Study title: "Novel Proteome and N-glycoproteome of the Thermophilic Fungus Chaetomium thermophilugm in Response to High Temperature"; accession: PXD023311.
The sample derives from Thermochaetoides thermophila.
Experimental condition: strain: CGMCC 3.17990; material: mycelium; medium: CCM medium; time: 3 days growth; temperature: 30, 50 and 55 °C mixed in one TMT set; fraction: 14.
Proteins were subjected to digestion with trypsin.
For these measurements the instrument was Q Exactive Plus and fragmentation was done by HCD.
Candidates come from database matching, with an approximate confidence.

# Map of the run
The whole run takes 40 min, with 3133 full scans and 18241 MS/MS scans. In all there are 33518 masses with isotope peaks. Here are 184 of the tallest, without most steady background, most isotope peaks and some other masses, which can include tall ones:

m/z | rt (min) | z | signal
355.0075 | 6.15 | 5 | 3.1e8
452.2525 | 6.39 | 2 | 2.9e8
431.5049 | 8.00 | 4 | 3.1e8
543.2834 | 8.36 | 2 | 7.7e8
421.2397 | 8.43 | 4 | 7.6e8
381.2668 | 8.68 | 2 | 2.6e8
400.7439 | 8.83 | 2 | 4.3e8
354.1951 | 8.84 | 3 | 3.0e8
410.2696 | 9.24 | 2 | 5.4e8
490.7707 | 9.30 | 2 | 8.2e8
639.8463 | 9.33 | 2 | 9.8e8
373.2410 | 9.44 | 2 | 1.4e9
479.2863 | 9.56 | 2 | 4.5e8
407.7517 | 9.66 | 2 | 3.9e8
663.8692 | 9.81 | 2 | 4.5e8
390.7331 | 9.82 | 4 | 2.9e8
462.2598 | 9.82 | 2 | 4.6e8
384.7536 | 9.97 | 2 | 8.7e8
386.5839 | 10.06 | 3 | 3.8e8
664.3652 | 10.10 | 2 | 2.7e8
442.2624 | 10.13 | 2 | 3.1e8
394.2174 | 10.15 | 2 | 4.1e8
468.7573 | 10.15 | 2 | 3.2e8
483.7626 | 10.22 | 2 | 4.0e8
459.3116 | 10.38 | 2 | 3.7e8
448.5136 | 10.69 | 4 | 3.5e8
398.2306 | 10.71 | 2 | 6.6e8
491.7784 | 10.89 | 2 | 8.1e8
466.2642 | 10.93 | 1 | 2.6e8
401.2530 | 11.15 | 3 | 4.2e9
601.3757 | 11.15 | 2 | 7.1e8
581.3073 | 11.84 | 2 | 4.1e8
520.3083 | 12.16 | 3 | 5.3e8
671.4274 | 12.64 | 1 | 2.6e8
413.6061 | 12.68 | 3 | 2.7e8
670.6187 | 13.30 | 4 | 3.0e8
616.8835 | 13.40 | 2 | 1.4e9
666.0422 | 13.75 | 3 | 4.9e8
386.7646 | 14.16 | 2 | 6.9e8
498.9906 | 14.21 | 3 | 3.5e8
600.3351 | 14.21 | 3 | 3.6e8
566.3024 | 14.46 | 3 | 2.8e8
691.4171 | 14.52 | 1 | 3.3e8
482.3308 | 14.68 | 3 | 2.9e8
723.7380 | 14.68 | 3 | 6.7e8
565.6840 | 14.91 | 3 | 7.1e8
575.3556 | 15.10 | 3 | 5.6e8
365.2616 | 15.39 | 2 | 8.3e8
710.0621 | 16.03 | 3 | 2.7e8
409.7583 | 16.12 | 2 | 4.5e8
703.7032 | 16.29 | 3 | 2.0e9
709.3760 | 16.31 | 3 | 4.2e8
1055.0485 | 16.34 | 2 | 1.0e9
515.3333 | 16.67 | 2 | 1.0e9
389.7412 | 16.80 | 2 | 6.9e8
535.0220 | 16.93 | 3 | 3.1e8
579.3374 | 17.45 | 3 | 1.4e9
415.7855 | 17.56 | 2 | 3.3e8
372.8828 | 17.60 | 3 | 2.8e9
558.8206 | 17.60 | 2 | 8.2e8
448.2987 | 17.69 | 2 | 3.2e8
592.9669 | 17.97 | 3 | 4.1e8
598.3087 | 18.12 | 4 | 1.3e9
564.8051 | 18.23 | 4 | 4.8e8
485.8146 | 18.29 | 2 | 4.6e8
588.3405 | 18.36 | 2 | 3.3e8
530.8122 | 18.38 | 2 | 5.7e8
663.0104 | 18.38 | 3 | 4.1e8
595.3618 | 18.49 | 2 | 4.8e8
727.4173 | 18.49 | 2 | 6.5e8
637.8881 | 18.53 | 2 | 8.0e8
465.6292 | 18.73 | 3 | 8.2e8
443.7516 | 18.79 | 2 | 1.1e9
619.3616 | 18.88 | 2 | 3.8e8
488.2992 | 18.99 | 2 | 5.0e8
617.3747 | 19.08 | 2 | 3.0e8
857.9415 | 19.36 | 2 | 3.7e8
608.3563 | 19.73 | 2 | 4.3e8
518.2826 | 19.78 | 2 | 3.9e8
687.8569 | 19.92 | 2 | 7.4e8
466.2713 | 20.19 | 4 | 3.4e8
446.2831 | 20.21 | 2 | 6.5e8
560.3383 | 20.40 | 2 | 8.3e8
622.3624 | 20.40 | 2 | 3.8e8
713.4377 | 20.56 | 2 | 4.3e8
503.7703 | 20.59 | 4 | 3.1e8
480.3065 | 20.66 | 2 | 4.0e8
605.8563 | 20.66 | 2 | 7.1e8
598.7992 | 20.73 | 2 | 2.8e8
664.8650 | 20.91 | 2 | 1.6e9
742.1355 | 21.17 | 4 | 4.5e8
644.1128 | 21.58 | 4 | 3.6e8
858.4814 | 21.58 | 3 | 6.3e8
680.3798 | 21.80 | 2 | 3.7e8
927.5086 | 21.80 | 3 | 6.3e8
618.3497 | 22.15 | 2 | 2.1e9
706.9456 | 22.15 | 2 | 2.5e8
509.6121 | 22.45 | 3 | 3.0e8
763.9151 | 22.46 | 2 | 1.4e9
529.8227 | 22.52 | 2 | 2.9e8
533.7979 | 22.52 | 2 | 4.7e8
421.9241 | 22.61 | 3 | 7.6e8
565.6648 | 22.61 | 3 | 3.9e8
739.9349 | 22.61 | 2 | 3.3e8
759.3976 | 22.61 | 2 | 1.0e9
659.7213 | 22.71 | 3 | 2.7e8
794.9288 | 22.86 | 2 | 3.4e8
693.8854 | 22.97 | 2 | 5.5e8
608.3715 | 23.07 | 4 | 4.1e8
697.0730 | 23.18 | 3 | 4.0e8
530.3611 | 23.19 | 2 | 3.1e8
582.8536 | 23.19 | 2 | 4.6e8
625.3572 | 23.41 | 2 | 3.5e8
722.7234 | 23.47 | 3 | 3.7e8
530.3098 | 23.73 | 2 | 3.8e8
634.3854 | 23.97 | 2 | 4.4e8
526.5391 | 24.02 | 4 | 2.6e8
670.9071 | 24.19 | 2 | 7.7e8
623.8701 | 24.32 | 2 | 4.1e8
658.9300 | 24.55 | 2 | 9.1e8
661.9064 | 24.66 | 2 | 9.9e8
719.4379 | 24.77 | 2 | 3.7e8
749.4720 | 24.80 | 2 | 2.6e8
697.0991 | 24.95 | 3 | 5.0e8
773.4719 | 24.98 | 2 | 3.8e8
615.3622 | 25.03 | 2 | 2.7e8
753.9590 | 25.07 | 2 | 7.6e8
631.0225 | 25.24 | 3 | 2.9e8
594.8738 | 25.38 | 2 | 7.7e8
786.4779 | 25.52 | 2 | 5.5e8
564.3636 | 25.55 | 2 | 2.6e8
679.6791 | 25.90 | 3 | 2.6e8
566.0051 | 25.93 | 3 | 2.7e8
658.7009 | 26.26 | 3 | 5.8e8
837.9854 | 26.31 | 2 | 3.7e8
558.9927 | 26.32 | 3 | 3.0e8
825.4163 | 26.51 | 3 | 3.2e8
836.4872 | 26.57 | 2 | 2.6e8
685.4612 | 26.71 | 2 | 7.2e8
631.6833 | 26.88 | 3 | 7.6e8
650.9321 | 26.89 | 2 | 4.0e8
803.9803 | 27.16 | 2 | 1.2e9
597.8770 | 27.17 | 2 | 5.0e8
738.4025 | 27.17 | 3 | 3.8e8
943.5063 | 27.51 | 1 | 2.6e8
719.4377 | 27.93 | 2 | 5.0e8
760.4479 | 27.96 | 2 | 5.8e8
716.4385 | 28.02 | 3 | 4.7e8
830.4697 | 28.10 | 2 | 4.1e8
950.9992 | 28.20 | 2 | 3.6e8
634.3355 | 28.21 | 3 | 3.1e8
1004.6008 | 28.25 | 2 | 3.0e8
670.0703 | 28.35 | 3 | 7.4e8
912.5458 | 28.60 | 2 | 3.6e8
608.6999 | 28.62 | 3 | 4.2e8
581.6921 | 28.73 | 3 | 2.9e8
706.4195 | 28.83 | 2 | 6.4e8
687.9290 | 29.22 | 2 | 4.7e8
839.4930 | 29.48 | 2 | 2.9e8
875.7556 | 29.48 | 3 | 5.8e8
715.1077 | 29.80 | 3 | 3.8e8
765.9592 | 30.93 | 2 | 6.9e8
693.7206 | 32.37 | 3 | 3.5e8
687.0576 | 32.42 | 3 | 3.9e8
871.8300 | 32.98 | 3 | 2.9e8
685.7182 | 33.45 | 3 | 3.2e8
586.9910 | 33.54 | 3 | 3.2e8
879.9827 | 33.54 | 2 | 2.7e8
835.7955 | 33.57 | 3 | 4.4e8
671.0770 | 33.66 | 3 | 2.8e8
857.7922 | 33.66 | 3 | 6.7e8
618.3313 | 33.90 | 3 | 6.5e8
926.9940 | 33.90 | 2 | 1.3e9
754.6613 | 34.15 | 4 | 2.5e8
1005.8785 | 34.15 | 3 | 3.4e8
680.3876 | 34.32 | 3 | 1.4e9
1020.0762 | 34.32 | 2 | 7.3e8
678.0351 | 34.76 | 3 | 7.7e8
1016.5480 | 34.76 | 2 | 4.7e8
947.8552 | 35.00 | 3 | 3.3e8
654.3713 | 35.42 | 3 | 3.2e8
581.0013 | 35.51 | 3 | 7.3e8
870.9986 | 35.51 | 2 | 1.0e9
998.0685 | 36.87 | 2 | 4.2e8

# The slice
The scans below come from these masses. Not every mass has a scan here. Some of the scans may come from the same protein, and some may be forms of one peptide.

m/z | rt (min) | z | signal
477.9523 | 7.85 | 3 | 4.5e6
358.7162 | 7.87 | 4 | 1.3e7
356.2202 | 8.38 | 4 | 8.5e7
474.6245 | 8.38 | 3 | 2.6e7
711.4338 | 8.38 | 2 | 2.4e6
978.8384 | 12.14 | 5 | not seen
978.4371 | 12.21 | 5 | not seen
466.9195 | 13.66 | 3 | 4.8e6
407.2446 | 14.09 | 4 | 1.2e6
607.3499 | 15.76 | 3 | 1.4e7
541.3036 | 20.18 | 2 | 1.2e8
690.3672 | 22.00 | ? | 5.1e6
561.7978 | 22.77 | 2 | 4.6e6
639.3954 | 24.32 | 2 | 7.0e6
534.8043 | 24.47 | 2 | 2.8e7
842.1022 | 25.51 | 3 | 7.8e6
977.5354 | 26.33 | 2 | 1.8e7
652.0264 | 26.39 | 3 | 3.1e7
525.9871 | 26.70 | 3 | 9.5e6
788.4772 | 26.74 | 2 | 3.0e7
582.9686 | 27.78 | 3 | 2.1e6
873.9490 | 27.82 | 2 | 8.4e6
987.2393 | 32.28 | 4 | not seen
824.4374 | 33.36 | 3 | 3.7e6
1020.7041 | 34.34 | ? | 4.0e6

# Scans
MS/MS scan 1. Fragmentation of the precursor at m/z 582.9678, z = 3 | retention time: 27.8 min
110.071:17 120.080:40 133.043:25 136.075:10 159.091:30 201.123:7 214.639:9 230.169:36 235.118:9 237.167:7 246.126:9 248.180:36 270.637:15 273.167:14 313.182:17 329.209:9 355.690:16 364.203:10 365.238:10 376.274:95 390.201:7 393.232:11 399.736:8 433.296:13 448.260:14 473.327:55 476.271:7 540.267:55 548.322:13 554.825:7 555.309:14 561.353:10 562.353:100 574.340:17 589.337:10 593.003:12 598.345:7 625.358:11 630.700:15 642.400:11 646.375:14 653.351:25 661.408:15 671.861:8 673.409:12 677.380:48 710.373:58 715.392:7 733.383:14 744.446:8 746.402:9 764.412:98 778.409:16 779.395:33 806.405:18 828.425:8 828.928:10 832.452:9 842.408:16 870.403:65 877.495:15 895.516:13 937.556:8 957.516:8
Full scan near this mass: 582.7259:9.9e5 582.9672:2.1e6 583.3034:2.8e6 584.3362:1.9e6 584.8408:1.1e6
What each peak is:
376.274	y1
562.353	y2
677.380	y3
764.412	y4
877.495	y5
393.232	b1
540.267	b2
653.351	b3
710.373	b4
870.403	b5
273.167	y2-NH3++
746.402	y4-H2O
476.271	b2-CH4SO
646.375	b4-CH4SO
806.405	b5-CH4SO
365.238	a1
625.358	a3
842.408	a5
201.123	internal IS
133.043	imm C(cam)
136.075	imm Y
159.091	imm W
230.169	intact tag
Top hit: (+229.16)-YM(+15.99)IGC(+57.02)ISDWK(+229.16) 99%
Protein: Methyltransferase-like protein (CTHT_0004390, G0RZV9, Chaetomium thermophilum)
Apparently also in the isolation window: (+229.16)-TTAAVAATVASEALSR, 3+, precursor 583.33. Ions: b4 574.340, b5 673.409, y7 733.383, b6 744.446, y8 832.452

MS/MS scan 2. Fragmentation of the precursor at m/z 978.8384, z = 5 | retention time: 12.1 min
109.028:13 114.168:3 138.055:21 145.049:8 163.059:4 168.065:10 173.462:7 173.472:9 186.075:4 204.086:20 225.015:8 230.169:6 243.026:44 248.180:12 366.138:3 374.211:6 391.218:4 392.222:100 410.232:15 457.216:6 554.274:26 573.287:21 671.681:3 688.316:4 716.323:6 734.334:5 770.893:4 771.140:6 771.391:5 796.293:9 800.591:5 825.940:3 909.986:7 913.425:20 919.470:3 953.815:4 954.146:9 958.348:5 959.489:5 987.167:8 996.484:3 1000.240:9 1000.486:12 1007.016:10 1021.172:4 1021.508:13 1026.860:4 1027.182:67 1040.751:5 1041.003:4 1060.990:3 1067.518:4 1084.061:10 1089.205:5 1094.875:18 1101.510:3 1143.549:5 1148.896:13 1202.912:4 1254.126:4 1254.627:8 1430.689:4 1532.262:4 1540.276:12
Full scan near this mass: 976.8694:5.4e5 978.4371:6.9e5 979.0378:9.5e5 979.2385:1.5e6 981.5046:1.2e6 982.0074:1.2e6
What each peak is: none made
Top hit: unassigned

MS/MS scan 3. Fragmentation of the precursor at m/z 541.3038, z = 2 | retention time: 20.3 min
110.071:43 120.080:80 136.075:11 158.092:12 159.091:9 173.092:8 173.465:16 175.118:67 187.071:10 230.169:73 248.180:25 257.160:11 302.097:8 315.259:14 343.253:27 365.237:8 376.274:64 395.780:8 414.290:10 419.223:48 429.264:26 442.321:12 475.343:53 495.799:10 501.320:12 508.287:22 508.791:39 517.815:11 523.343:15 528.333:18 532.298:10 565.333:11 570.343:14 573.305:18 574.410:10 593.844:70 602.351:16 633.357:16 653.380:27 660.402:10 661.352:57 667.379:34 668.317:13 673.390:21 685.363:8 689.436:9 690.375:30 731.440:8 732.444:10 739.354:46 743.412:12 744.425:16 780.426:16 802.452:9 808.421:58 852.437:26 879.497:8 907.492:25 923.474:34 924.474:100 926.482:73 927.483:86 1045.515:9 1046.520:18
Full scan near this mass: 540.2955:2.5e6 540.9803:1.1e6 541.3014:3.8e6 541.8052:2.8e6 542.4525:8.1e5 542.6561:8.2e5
What each peak is:
175.118	y1
668.317	y5
739.354	y6
343.253	b1
414.290	b2
501.320	b3
661.352	b4
808.421	b5
907.492	b6
158.092	y1-NH3
257.160	y2-NH3
315.259	a1
633.357	a4
780.426	a5
879.497	a6
532.298	parent-H2O++
120.080	imm F
230.169	intact tag
Top hit: (+229.16)-LASC(+57.02)FVR 99%
Protein: CREG-like beta-barrel domain-containing protein (CTHT_0012700, G0S185, Chaetomium thermophilum)

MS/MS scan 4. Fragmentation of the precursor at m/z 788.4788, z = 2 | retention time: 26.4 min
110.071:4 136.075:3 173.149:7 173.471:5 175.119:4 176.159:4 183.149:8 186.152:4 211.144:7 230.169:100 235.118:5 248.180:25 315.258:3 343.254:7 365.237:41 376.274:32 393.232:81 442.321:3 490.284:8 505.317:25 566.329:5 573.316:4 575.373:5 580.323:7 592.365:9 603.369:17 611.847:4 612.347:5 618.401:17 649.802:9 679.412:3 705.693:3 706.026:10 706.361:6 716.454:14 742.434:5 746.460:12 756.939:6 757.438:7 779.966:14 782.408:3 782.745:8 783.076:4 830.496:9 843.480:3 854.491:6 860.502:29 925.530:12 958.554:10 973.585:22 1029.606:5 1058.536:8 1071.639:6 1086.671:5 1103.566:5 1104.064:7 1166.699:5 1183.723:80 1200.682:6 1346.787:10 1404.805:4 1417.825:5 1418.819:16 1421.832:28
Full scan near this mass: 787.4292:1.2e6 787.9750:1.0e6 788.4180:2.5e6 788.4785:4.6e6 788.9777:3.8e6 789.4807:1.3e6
What each peak is:
376.274	y1
505.317	y2
618.401	y3
746.460	y4
860.502	y5
973.585	y6
1086.671	y7
1183.723	y8
592.365	y8++
393.232	b1
490.284	b2
603.369	b3
716.454	b4
830.496	b5
958.554	b6
1071.639	b7
1200.682	b8
843.480	y5-NH3
1166.699	y8-NH3
365.237	a1
575.373	a3
779.966	parent-NH3++
183.149	internal PI-CO
211.144	internal PI
566.329	internal PILNQ
679.412	internal PILNQI
136.075	imm Y
230.169	intact tag
Top hit: (+229.16)-YPILNQIEK(+229.16) 99%
Protein: Protein YOP1 (CTHT_0028320, G0S7J1, Chaetomium thermophilum)

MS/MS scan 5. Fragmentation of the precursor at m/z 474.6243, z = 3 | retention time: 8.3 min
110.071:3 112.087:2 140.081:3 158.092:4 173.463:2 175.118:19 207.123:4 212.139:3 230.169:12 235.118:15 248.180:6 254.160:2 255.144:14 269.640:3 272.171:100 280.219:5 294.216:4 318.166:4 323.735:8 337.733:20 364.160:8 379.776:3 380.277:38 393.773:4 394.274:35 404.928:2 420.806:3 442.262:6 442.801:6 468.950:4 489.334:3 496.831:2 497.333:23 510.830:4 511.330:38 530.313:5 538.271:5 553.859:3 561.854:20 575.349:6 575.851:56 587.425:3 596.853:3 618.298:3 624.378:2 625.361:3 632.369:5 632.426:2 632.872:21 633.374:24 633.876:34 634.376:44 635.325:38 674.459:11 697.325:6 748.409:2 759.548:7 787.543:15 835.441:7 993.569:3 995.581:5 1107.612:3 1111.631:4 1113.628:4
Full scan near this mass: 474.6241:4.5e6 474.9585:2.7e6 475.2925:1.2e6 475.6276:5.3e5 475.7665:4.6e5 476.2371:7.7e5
What each peak is:
175.118	y1
272.171	y2
538.271	y4
269.640	y4++
635.325	y5
318.166	y5++
748.409	y6
835.441	y7
587.425	b1
294.216	b1++
674.459	b2
337.733	b2++
787.543	b3
394.274	b3++
442.801	b4++
511.330	b5++
575.851	b6++
624.378	b7++
158.092	y1-NH3
254.160	y2-H2O
255.144	y2-NH3
618.298	y5-NH3
759.548	a3
468.950	parent-NH3+++
207.123	internal PH-CO
235.118	internal PH
364.160	internal PHE
110.071	imm H
112.087	imm R-NH3
230.169	intact tag
Top hit: (+229.16)-K(+229.16)SIPHEPR 99%
Protein: 60S ribosomal protein L25-like protein (CTHT_0023650, G0S507, Chaetomium thermophilum)

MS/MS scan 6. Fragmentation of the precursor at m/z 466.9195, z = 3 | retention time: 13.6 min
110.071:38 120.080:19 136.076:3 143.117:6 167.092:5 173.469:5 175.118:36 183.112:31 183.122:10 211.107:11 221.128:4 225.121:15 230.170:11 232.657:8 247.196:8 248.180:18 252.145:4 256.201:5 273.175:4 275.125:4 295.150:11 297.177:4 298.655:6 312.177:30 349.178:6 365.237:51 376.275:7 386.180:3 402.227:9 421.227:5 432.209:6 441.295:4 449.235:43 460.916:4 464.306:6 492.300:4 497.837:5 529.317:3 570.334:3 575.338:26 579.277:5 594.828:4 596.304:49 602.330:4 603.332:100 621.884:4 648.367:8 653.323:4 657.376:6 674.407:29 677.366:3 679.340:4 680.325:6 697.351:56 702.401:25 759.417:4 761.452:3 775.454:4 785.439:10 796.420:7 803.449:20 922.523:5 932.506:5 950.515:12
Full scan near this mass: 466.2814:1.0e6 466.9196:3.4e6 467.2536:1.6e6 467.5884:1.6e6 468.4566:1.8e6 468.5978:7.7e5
What each peak is: none made
Top hit: unknown

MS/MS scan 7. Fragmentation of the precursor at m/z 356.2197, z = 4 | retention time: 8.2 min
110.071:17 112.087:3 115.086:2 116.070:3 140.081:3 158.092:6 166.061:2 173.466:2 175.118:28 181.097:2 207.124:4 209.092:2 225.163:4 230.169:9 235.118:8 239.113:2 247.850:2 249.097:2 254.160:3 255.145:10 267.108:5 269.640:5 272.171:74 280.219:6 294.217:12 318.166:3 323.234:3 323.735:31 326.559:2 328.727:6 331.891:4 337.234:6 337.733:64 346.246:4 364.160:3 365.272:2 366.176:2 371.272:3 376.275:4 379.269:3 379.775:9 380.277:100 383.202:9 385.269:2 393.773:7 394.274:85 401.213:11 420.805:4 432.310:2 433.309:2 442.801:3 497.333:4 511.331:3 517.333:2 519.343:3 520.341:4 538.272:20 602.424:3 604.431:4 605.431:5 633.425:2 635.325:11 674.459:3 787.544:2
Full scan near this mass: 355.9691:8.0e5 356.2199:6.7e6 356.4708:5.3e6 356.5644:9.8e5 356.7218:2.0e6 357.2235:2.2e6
The same neutral mass as scan 5, in a different charge state and at about the same time. Recurring here: that scan's b4++, b5++, y1, y2, y4, y4++, y5 and y5++.
What each peak is:
175.118	y1
272.171	y2
401.213	y3
538.272	y4
269.640	y4++
635.325	y5
318.166	y5++
294.217	b1++
674.459	b2
337.733	b2++
787.544	b3
394.274	b3++
442.801	b4++
511.331	b5++
158.092	y1-NH3
254.160	y2-H2O
255.145	y2-NH3
383.202	y3-H2O
328.727	b2-H2O++
385.269	b3-H2O++
207.124	internal PH-CO
235.118	internal PH
239.113	internal HE-CO
249.097	internal HE-H2O
267.108	internal HE
364.160	internal PHE
110.071	imm H
112.087	imm R-NH3
230.169	intact tag
Top hit: (+229.16)-K(+229.16)SIPHEPR 99%
Protein: 60S ribosomal protein L25-like protein (CTHT_0023650, G0S507, Chaetomium thermophilum)

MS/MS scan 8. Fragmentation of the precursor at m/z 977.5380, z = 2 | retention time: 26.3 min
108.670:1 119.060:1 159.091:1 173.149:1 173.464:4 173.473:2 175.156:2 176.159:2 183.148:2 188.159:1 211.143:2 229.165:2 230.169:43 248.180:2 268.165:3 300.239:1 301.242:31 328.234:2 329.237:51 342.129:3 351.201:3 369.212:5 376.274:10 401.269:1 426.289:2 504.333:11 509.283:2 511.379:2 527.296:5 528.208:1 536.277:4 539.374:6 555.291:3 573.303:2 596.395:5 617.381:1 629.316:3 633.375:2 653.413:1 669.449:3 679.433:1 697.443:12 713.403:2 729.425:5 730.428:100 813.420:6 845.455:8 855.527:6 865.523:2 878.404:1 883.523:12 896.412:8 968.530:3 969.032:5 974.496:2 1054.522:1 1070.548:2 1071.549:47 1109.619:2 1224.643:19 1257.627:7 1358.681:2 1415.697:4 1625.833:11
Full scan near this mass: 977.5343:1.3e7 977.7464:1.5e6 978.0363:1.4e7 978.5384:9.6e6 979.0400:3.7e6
What each peak is:
376.274	y1
504.333	y2
633.375	y3
730.428	y4
845.455	y5
974.496	y6
1071.549	y7
536.277	y7++
1257.627	y8
629.316	y8++
1358.681	y9
1415.697	y10
1625.833	y12
813.420	y12++
329.237	b1
426.289	b2
539.374	b3
596.395	b4
697.443	b5
883.523	b6
1109.619	b8
1224.643	b9
713.403	y4-NH3
1054.522	y7-NH3
679.433	b5-H2O
301.242	a1
511.379	a3
669.449	a5
855.527	a6
968.530	parent-H2O++
183.148	internal PL-CO
211.143	internal PL
268.165	internal PLG
342.129	internal PED
369.212	internal PLGT
528.208	internal WPED
555.291	internal PLGTW
159.091	imm W
230.169	intact tag
969.032	parent-H2O++ M+1
Top hit: (+229.16)-VPLGTWPEDPEQK(+229.16) 99%
Protein: Methyltransferase-like protein (CTHT_0004390, G0RZV9, Chaetomium thermophilum)

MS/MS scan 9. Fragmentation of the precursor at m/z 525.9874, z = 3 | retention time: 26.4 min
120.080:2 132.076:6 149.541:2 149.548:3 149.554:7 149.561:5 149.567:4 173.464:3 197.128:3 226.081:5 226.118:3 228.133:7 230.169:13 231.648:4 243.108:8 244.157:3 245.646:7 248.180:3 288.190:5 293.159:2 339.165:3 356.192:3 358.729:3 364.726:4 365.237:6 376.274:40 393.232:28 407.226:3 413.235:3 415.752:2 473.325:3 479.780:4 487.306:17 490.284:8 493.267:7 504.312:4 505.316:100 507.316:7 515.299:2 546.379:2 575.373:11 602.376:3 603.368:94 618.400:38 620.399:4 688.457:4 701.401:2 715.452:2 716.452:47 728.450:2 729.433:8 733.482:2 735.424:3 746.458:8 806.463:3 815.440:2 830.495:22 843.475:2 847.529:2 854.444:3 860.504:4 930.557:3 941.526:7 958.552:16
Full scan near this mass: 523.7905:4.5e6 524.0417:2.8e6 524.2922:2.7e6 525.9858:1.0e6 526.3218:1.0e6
Same neutral mass as scan 4, in a different charge state and at about the same time. Shared peaks include that scan's b4, b5, b6, y1, y2, y3, y4 and y5.
What each peak is:
376.274	y1
505.316	y2
618.400	y3
746.458	y4
860.504	y5
393.232	b1
490.284	b2
603.368	b3
716.452	b4
830.495	b5
958.552	b6
487.306	y2-H2O
244.157	y2-H2O++
728.450	y4-H2O
729.433	y4-NH3
364.726	y4-H2O++
843.475	y5-NH3
941.526	b6-NH3
365.237	a1
575.373	a3
688.457	a4
930.557	a6
228.133	internal LN
243.108	internal NQ
356.192	internal LNQ
230.169	intact tag
Top hit: (+229.16)-YPILNQIEK(+229.16) 99%
Protein: Protein YOP1 (CTHT_0028320, G0S7J1, Chaetomium thermophilum)

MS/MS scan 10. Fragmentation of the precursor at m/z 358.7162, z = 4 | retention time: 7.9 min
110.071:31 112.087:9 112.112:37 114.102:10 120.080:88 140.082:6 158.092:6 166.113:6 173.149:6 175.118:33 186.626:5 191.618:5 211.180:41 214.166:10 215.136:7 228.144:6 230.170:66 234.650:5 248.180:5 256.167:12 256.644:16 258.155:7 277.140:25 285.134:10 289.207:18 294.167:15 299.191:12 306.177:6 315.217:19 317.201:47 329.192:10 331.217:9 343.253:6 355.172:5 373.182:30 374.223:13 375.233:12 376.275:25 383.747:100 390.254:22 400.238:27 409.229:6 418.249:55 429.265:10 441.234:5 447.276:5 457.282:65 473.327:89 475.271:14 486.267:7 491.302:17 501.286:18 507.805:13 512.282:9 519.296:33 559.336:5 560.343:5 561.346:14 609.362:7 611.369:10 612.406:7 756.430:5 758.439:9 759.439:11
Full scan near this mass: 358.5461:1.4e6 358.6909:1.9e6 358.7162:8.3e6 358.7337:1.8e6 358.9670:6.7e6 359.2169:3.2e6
What each peak is:
376.275	y1
473.327	y2
315.217	y3++
383.747	y4++
256.167	y4+++
457.282	y5++
507.805	y6++
317.201	b1
418.249	b2
519.296	b3
612.406	y3-NH3
375.233	y4-NH3++
400.238	b2-H2O
501.286	b3-H2O
289.207	a1
390.254	a2
491.302	a3
285.134	internal FH
294.167	internal HR
441.234	internal FHR
110.071	imm H
112.087	imm R-NH3
120.080	imm F
230.170	intact tag
Top hit: (+229.16)-STTFHRPK(+229.16) 99%
Protein: 60S ribosomal protein L25-like protein (CTHT_0023650, G0S507, Chaetomium thermophilum)

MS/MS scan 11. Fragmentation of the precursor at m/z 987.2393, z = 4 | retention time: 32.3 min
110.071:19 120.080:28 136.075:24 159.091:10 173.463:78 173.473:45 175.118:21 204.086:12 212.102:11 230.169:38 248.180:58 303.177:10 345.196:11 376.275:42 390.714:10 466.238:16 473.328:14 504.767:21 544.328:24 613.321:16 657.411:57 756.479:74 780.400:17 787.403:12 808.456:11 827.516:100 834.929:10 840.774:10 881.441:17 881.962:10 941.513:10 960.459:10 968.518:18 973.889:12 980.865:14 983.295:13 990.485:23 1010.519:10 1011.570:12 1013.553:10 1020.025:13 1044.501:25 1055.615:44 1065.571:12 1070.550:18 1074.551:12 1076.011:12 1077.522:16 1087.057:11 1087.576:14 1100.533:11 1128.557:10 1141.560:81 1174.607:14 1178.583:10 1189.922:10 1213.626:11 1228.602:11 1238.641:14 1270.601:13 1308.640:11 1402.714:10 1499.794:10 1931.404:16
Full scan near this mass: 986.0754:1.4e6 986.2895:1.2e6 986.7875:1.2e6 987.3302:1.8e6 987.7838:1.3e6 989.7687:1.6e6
What each peak is:
175.118	y1
303.177	y2
466.238	y3
780.400	y6
881.441	y7
1044.501	y8
1141.560	y9
1270.601	y10
544.328	b3
657.411	b4
756.479	b5
827.516	b6
1055.615	b8
120.080	imm F
136.075	imm Y
230.169	intact tag
Top hit: (+229.16)-NSLLVAPMPTASTSQILGNNEC(+57.02)FEPYTSNIYQR picked at isotope +1 85%
Protein: Ribonucleoside-diphosphate reductase (CTHT_0007080, G0RYL1, Chaetomium thermophilum)

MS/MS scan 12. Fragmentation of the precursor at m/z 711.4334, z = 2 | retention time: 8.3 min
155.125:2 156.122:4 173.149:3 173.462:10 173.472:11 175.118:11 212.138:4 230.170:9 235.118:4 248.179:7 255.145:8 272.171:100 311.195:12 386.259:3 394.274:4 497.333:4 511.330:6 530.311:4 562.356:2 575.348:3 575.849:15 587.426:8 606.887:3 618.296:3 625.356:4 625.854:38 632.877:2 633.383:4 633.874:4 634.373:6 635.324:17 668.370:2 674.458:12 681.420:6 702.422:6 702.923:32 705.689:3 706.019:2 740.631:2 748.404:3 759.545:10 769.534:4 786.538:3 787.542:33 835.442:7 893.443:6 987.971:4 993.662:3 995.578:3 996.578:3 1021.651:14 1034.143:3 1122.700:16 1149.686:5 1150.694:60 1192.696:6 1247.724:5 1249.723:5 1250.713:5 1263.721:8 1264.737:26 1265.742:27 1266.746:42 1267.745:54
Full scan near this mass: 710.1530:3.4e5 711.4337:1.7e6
Same neutral mass as scan 5, in a different charge state and at about the same time. Recurring here: scan 5's b3, b5++, b6++, y1, y2, y5, y6 and y7.
What each peak is:
175.118	y1
272.171	y2
635.324	y5
748.404	y6
835.442	y7
587.426	b1
674.458	b2
787.542	b3
1021.651	b5
511.330	b5++
1150.694	b6
575.849	b6++
255.145	y2-NH3
618.296	y5-NH3
769.534	b3-H2O
759.545	a3
993.662	a5
1122.700	a6
702.422	parent-H2O++
702.923	parent-NH3++
235.118	internal PH
230.170	intact tag
Top hit: (+229.16)-K(+229.16)SIPHEPR 99%
Protein: 60S ribosomal protein L25-like protein (CTHT_0023650, G0S507, Chaetomium thermophilum)

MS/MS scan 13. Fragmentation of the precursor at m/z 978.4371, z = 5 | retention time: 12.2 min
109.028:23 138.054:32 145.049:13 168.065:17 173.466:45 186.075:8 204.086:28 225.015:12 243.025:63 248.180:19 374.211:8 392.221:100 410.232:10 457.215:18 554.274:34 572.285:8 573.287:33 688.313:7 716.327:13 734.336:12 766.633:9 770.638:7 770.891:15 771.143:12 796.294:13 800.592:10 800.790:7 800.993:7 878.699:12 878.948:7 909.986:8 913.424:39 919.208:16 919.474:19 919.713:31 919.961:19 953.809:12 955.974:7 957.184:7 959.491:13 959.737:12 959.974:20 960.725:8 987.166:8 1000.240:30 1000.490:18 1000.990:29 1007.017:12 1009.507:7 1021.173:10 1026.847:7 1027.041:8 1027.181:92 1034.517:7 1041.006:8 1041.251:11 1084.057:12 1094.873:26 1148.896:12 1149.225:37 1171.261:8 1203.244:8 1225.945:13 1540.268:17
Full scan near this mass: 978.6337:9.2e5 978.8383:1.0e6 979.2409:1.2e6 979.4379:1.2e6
What each peak is: none made
Top hit: unassigned

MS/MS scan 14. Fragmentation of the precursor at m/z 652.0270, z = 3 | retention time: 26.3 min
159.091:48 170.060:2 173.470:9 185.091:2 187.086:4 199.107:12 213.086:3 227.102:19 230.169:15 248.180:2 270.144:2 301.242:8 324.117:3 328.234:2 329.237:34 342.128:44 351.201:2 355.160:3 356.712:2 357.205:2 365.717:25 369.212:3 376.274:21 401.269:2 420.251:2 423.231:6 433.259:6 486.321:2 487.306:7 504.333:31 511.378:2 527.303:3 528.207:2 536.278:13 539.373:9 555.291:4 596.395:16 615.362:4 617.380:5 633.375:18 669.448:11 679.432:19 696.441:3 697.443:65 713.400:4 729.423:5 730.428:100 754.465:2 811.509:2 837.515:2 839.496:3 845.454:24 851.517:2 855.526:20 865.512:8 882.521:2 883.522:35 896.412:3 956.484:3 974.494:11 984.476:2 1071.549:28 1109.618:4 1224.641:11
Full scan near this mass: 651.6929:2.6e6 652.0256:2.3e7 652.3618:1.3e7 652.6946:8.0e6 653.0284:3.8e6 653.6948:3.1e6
The same neutral mass as scan 8, in a different charge state and at about the same time. Recurring here: scan 8's y1, y2, y3, y4, y5, y6, y7 and y7++.
What each peak is:
376.274	y1
504.333	y2
633.375	y3
730.428	y4
365.717	y4++
845.454	y5
423.231	y5++
974.494	y6
1071.549	y7
536.278	y7++
329.237	b1
539.373	b3
596.395	b4
697.443	b5
883.522	b6
1109.618	b8
1224.641	b9
486.321	y2-H2O
487.306	y2-NH3
615.362	y3-H2O
713.400	y4-NH3
356.712	y4-H2O++
357.205	y4-NH3++
956.484	y6-H2O
679.432	b5-H2O
865.512	b6-H2O
301.242	a1
511.378	a3
669.448	a5
855.526	a6
185.091	internal DP-CO
199.107	internal PE-CO
213.086	internal DP
227.102	internal PE
324.117	internal PED-H2O
342.128	internal PED
355.160	internal PEQ
369.212	internal PLGT
528.207	internal WPED
555.291	internal PLGTW
159.091	imm W
230.169	intact tag
Top hit: (+229.16)-VPLGTWPEDPEQK(+229.16) 99%
Protein: Methyltransferase-like protein (CTHT_0004390, G0RZV9, Chaetomium thermophilum)

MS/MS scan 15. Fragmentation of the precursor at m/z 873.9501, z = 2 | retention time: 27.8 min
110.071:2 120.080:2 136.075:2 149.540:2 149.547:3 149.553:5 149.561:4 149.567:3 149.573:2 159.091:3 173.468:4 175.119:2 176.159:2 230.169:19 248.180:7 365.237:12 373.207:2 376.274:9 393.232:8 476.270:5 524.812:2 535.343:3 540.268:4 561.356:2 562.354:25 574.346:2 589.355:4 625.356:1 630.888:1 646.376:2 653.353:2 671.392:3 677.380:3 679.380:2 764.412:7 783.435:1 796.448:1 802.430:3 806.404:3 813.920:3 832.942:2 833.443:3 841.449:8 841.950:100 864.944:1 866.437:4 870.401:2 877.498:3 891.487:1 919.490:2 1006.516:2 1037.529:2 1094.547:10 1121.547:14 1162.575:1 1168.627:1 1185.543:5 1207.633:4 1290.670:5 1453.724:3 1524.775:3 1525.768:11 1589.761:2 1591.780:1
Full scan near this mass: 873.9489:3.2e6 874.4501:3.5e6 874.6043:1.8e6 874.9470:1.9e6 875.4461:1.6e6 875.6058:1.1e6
The same neutral mass as scan 1, at another charge and at about the same time. The peaks in common include scan 1's b2, b3, b5, y1, y2, y3, y4 and y5.
What each peak is:
376.274	y1
562.354	y2
677.380	y3
764.412	y4
877.498	y5
1037.529	y6
1094.547	y7
1207.633	y8
393.232	b1
540.268	b2
653.353	b3
870.401	b5
1185.543	b8
1290.670	y9-CH4SO
476.270	b2-CH4SO
589.355	b3-CH4SO
646.376	b4-CH4SO
806.404	b5-CH4SO
919.490	b6-CH4SO
1006.516	b7-CH4SO
1121.547	b8-CH4SO
365.237	a1
625.356	a3
841.950	parent-CH4SO++
864.944	parent-H2O++
136.075	imm Y
159.091	imm W
230.169	intact tag
Top hit: (+229.16)-YM(+15.99)IGC(+57.02)ISDWK(+229.16) 99%
Protein: Methyltransferase-like protein (CTHT_0004390, G0RZV9, Chaetomium thermophilum)

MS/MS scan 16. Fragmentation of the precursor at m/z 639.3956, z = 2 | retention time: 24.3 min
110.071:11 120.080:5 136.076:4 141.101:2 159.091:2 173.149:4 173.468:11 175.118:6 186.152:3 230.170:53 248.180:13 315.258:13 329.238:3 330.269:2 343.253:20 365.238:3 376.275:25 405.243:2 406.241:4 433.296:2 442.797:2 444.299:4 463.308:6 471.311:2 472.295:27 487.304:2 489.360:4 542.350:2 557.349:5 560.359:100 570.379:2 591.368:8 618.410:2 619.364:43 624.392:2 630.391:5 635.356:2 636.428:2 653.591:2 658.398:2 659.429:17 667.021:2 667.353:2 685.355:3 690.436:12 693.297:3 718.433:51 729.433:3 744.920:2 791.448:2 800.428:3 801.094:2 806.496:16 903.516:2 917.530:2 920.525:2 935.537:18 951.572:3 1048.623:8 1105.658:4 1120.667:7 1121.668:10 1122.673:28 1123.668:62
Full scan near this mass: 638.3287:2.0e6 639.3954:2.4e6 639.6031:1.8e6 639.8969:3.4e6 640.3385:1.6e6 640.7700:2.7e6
What each peak is:
376.275	y1
463.308	y2
560.359	y3
659.429	y4
806.496	y5
935.537	y6
343.253	b1
472.295	b2
619.364	b3
718.433	b4
542.350	y3-H2O
917.530	y6-H2O
315.258	a1
444.299	a2
591.368	a3
690.436	a4
630.391	parent-H2O++
120.080	imm F
230.170	intact tag
Top hit: (+229.16)-LEFVPSK(+229.16) 95%
Protein: Phytocyanin domain-containing protein (CTHT_0036010, G0S736, Chaetomium thermophilum)

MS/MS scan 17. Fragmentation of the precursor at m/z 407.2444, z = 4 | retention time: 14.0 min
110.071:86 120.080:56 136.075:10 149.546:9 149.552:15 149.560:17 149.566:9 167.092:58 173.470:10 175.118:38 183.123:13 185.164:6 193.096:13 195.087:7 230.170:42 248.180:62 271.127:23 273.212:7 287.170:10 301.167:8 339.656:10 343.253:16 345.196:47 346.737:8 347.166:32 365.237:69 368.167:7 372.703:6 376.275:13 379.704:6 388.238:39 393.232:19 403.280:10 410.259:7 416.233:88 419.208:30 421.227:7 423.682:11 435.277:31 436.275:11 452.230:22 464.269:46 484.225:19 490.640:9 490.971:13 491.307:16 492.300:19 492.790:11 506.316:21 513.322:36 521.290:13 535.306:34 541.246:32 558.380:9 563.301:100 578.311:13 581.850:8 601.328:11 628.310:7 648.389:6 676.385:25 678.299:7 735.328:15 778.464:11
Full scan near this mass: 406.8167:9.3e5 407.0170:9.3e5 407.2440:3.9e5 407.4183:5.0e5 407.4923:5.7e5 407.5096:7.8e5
What each peak is: none made
Top hit: no peptide assigned

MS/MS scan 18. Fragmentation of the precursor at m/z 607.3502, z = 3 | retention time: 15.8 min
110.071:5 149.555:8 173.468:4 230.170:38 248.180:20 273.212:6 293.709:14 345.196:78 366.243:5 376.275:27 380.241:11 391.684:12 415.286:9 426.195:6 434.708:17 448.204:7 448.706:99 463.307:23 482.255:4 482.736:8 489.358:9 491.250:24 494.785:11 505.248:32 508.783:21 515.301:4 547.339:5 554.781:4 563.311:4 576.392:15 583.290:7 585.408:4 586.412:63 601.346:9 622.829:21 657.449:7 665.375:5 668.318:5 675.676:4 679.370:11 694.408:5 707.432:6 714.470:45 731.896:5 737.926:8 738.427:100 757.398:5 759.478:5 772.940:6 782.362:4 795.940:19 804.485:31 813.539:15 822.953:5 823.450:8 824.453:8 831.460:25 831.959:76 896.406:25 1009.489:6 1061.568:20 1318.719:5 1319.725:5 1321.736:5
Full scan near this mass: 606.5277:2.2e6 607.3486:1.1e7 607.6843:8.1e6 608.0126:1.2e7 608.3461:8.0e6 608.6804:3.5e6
What each peak is:
376.275	y1
463.307	y2
576.392	y3
707.432	y4
804.485	y5
1061.568	y7
738.427	y9++
345.196	b1
759.478	b3
380.241	b3++
508.783	b5++
622.829	b7++
679.370	b8++
601.346	parent-H2O+++
230.170	intact tag
Top hit: (+229.16)-N(+0.98)GK(+229.16)PC(+57.02)PMISK(+229.16) 99%
Protein: Ribonucleoside-diphosphate reductase (CTHT_0007080, G0RYL1, Chaetomium thermophilum)

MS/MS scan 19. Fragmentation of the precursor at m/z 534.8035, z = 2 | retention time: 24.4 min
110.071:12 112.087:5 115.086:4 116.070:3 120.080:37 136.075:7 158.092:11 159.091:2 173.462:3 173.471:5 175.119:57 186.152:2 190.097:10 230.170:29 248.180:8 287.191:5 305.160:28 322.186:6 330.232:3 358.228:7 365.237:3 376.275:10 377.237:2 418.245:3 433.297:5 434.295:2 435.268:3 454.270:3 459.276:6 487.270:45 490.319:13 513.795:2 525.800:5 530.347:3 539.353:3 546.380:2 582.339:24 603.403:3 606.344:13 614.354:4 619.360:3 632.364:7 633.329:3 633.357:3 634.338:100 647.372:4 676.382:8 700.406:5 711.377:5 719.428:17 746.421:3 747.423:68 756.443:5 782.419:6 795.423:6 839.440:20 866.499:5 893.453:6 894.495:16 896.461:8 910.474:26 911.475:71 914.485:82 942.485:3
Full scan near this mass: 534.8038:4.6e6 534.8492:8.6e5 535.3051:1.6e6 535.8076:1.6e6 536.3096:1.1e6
What each peak is:
175.119	y1
322.186	y2
435.268	y3
582.339	y4
711.377	y5
782.419	y6
287.191	b1
358.228	b2
487.270	b3
634.338	b4
747.423	b5
894.495	b6
158.092	y1-NH3
305.160	y2-NH3
418.245	y3-NH3
330.232	a2
459.276	a3
606.344	a4
719.428	a5
866.499	a6
525.800	parent-H2O++
112.087	imm R-NH3
120.080	imm F
230.170	intact tag
Top hit: (+229.16)-GAEFIFR 99%
Protein: Protein YOP1 (CTHT_0028320, G0S7J1, Chaetomium thermophilum)

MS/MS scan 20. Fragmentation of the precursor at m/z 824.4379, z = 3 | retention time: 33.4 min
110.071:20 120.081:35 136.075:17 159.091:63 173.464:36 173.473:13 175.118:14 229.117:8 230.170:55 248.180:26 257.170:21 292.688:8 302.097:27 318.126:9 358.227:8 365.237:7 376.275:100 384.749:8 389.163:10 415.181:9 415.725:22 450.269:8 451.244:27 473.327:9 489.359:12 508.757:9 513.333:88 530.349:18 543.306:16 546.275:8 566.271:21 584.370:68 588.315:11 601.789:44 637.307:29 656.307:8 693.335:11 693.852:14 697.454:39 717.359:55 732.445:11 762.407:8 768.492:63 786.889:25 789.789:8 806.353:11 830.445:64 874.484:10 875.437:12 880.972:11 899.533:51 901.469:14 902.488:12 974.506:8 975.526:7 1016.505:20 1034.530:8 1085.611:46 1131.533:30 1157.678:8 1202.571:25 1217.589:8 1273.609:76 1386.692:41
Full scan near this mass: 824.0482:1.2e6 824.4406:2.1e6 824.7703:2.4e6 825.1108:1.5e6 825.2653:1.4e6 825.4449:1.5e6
What each peak is:
376.275	y1
513.333	y2
257.170	y2++
584.370	y3
292.688	y3++
697.454	y4
768.492	y5
384.749	y5++
899.533	y6
450.269	y6++
1085.611	y7
543.306	y7++
358.227	b1
588.315	b3
717.359	b4
830.445	b5
1016.505	b7
1131.533	b8
1202.571	b9
1273.609	b10
1386.692	b11
302.097	internal ADD
318.126	internal WM
389.163	internal WMA
415.181	internal IADD
110.071	imm H
159.091	imm W
230.170	intact tag
Top hit: (+229.16)-QTEEIADDAAIWMALAHK(+229.16) 99%
Protein: tRNA-specific adenosine-34 deaminase subunit tad3-like protein (CTHT_0008340, G0S010, Chaetomium thermophilum)

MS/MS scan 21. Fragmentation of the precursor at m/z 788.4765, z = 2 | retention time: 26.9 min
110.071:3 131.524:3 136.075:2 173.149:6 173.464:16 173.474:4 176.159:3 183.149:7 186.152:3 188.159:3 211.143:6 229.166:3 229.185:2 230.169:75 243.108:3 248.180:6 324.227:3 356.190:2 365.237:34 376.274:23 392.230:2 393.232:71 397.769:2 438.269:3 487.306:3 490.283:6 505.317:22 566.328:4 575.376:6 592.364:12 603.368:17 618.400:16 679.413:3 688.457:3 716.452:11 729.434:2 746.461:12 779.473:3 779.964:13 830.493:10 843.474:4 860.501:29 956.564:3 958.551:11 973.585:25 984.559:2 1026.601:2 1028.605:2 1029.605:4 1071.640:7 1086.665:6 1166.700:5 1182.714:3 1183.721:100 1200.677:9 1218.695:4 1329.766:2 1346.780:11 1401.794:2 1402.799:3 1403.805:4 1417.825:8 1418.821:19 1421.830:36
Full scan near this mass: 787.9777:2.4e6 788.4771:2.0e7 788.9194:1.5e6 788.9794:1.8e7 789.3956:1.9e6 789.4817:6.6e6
Same neutral mass as scan 9, at another charge and at about the same time. Shared peaks include scan 9's b4, b5, b6, y1, y2, y3, y4 and y5.
What each peak is:
376.274	y1
505.317	y2
618.400	y3
746.461	y4
860.501	y5
973.585	y6
1086.665	y7
1183.721	y8
592.364	y8++
393.232	b1
490.283	b2
603.368	b3
716.452	b4
830.493	b5
958.551	b6
1071.640	b7
1200.677	b8
487.306	y2-H2O
729.434	y4-NH3
843.474	y5-NH3
956.564	y6-NH3
1166.700	y8-NH3
365.237	a1
575.376	a3
688.457	a4
779.473	parent-H2O++
779.964	parent-NH3++
183.149	internal PI-CO
211.143	internal PI
243.108	internal NQ
324.227	internal PIL
356.190	internal LNQ
438.269	internal PILN
566.328	internal PILNQ
679.413	internal PILNQI
136.075	imm Y
230.169	intact tag
Top hit: (+229.16)-YPILNQIEK(+229.16) 99%
Protein: Protein YOP1 (CTHT_0028320, G0S7J1, Chaetomium thermophilum)

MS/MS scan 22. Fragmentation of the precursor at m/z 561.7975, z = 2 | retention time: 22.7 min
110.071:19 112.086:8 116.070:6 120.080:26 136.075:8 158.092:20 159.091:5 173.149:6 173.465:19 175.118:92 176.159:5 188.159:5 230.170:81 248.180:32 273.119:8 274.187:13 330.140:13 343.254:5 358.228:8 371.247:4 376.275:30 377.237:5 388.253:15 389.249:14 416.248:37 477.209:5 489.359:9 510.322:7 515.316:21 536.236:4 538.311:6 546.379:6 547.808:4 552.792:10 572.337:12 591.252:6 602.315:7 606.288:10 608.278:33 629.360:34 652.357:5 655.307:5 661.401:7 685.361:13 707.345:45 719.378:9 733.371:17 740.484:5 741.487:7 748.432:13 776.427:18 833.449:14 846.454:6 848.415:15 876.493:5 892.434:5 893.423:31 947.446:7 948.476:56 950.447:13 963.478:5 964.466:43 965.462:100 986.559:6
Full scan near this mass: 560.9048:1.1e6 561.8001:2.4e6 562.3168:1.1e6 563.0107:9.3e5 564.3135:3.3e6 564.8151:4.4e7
What each peak is:
175.118	y1
608.278	y6
707.345	y7
416.248	b1
515.316	b2
572.337	b3
629.360	b4
776.427	b5
833.449	b6
948.476	b7
158.092	y1-NH3
273.119	y2-NH3
330.140	y3-NH3
477.209	y4-NH3
591.252	y6-NH3
388.253	a1
748.432	a5
552.792	parent-H2O++
112.086	imm R-NH3
120.080	imm F
159.091	imm W
230.170	intact tag
Top hit: (+229.16)-WVGGFGDR 99%
Protein: CREG-like beta-barrel domain-containing protein (CTHT_0012700, G0S185, Chaetomium thermophilum)

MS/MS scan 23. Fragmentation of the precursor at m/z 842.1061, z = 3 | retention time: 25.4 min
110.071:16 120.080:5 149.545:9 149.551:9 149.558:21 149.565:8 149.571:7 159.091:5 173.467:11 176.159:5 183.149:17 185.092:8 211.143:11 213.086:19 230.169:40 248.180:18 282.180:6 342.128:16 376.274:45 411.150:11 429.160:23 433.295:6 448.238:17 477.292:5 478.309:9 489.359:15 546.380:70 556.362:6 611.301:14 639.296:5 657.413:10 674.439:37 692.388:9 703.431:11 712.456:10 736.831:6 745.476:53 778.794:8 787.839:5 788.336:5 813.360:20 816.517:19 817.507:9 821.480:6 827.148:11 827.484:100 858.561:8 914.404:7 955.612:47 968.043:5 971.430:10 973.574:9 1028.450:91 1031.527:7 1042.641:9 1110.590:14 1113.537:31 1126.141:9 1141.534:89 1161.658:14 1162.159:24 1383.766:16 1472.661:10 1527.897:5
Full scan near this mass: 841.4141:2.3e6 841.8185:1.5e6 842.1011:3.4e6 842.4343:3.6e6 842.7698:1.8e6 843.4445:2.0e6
What each peak is:
376.274	y1
489.359	y2
546.380	y3
674.439	y4
745.476	y5
858.561	y6
955.612	y7
478.309	y7++
1042.641	y8
1383.766	y11
692.388	y11++
448.238	b1
611.301	b2
813.360	b4
914.404	b5
971.430	b6
1028.450	b7
1141.534	b8
657.413	y4-NH3
1113.537	a8
183.149	internal IP-CO
185.092	internal SP
211.143	internal IP
213.086	internal PD
282.180	internal PIA
342.128	internal PDE
429.160	internal PDES
639.296	internal PDESPI
159.091	imm W
230.169	intact tag
Top hit: (+229.16)-W(+31.99)YSDTGGIPDESPIAQGLK(+229.16) 90%
Protein: Methyltransferase-like protein (CTHT_0004390, G0RZV9, Chaetomium thermophilum)

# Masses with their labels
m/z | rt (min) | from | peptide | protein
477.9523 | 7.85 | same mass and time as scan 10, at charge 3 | (+229.16)-STTFHRPK(+229.16) | 60S ribosomal protein L25-like protein (G0S507)
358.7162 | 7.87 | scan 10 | (+229.16)-STTFHRPK(+229.16) | 60S ribosomal protein L25-like protein (G0S507)
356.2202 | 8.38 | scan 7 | (+229.16)-K(+229.16)SIPHEPR | 60S ribosomal protein L25-like protein (G0S507)
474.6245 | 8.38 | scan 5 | (+229.16)-K(+229.16)SIPHEPR | 60S ribosomal protein L25-like protein (G0S507)
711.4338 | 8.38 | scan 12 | (+229.16)-K(+229.16)SIPHEPR | 60S ribosomal protein L25-like protein (G0S507)
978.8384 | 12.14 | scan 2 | unassigned | -
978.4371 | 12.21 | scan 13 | unassigned | -
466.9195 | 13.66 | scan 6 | unassigned | -
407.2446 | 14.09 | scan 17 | unassigned | -
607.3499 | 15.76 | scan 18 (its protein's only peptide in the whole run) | (+229.16)-N(+0.98)GK(+229.16)PC(+57.02)PMISK(+229.16) | Ribonucleoside-diphosphate reductase (G0RYL1) (rests on one peptide)
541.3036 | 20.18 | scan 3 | (+229.16)-LASC(+57.02)FVR | CREG-like beta-barrel domain-containing protein (G0S185)
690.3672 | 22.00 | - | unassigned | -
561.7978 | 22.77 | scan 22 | (+229.16)-WVGGFGDR | CREG-like beta-barrel domain-containing protein (G0S185)
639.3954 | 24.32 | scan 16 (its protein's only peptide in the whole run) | (+229.16)-LEFVPSK(+229.16) | Phytocyanin domain-containing protein (G0S736) (rests on one peptide)
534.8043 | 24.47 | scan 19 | (+229.16)-GAEFIFR | Protein YOP1 (G0S7J1)
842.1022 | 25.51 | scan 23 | (+229.16)-W(+31.99)YSDTGGIPDESPIAQGLK(+229.16) | Methyltransferase-like protein (G0RZV9)
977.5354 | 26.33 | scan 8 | (+229.16)-VPLGTWPEDPEQK(+229.16) | Methyltransferase-like protein (G0RZV9)
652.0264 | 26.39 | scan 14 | (+229.16)-VPLGTWPEDPEQK(+229.16) | Methyltransferase-like protein (G0RZV9)
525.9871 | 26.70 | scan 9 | (+229.16)-YPILNQIEK(+229.16) | Protein YOP1 (G0S7J1)
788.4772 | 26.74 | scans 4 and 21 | (+229.16)-YPILNQIEK(+229.16) | Protein YOP1 (G0S7J1)
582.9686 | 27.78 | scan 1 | (+229.16)-YM(+15.99)IGC(+57.02)ISDWK(+229.16) | Methyltransferase-like protein (G0RZV9)
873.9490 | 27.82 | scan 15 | (+229.16)-YM(+15.99)IGC(+57.02)ISDWK(+229.16) | Methyltransferase-like protein (G0RZV9)
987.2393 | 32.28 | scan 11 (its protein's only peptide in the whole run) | (+229.16)-NSLLVAPMPTASTSQILGNNEC(+57.02)FEPYTSNIYQR picked at isotope +1 | Ribonucleoside-diphosphate reductase (G0RYL1) (rests on one peptide)
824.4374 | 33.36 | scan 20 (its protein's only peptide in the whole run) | (+229.16)-QTEEIADDAAIWMALAHK(+229.16) | tRNA-specific adenosine-34 deaminase subunit tad3-like protein (G0S010) (rests on one peptide)
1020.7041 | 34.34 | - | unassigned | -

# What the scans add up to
- Scans 1, 8, 14, 15 and 23: 3 peptides of Methyltransferase-like protein (CTHT_0004390, G0RZV9, Chaetomium thermophilum). These scans cover residues 184-193, 218-236 and 276-288 of its 352 residues.
- Scans 3 and 22: 2 peptides of CREG-like beta-barrel domain-containing protein (CTHT_0012700, G0S185, Chaetomium thermophilum). These scans cover residues 226-232 and 261-268 of its 319 residues.
- Scans 4, 9, 19 and 21: 2 peptides of Protein YOP1 (CTHT_0028320, G0S7J1, Chaetomium thermophilum). These scans cover residues 22-30 and 132-138 of its 169 residues.
- Scans 5, 7, 10 and 12: 2 peptides of 60S ribosomal protein L25-like protein (CTHT_0023650, G0S507, Chaetomium thermophilum). These scans cover residues 42-49 and 62-69 of its 156 residues.
- Scans 11 and 18: 2 peptides of Ribonucleoside-diphosphate reductase (CTHT_0007080, G0RYL1, Chaetomium thermophilum). These scans cover residues 109-118 and 596-628 of its 910 residues.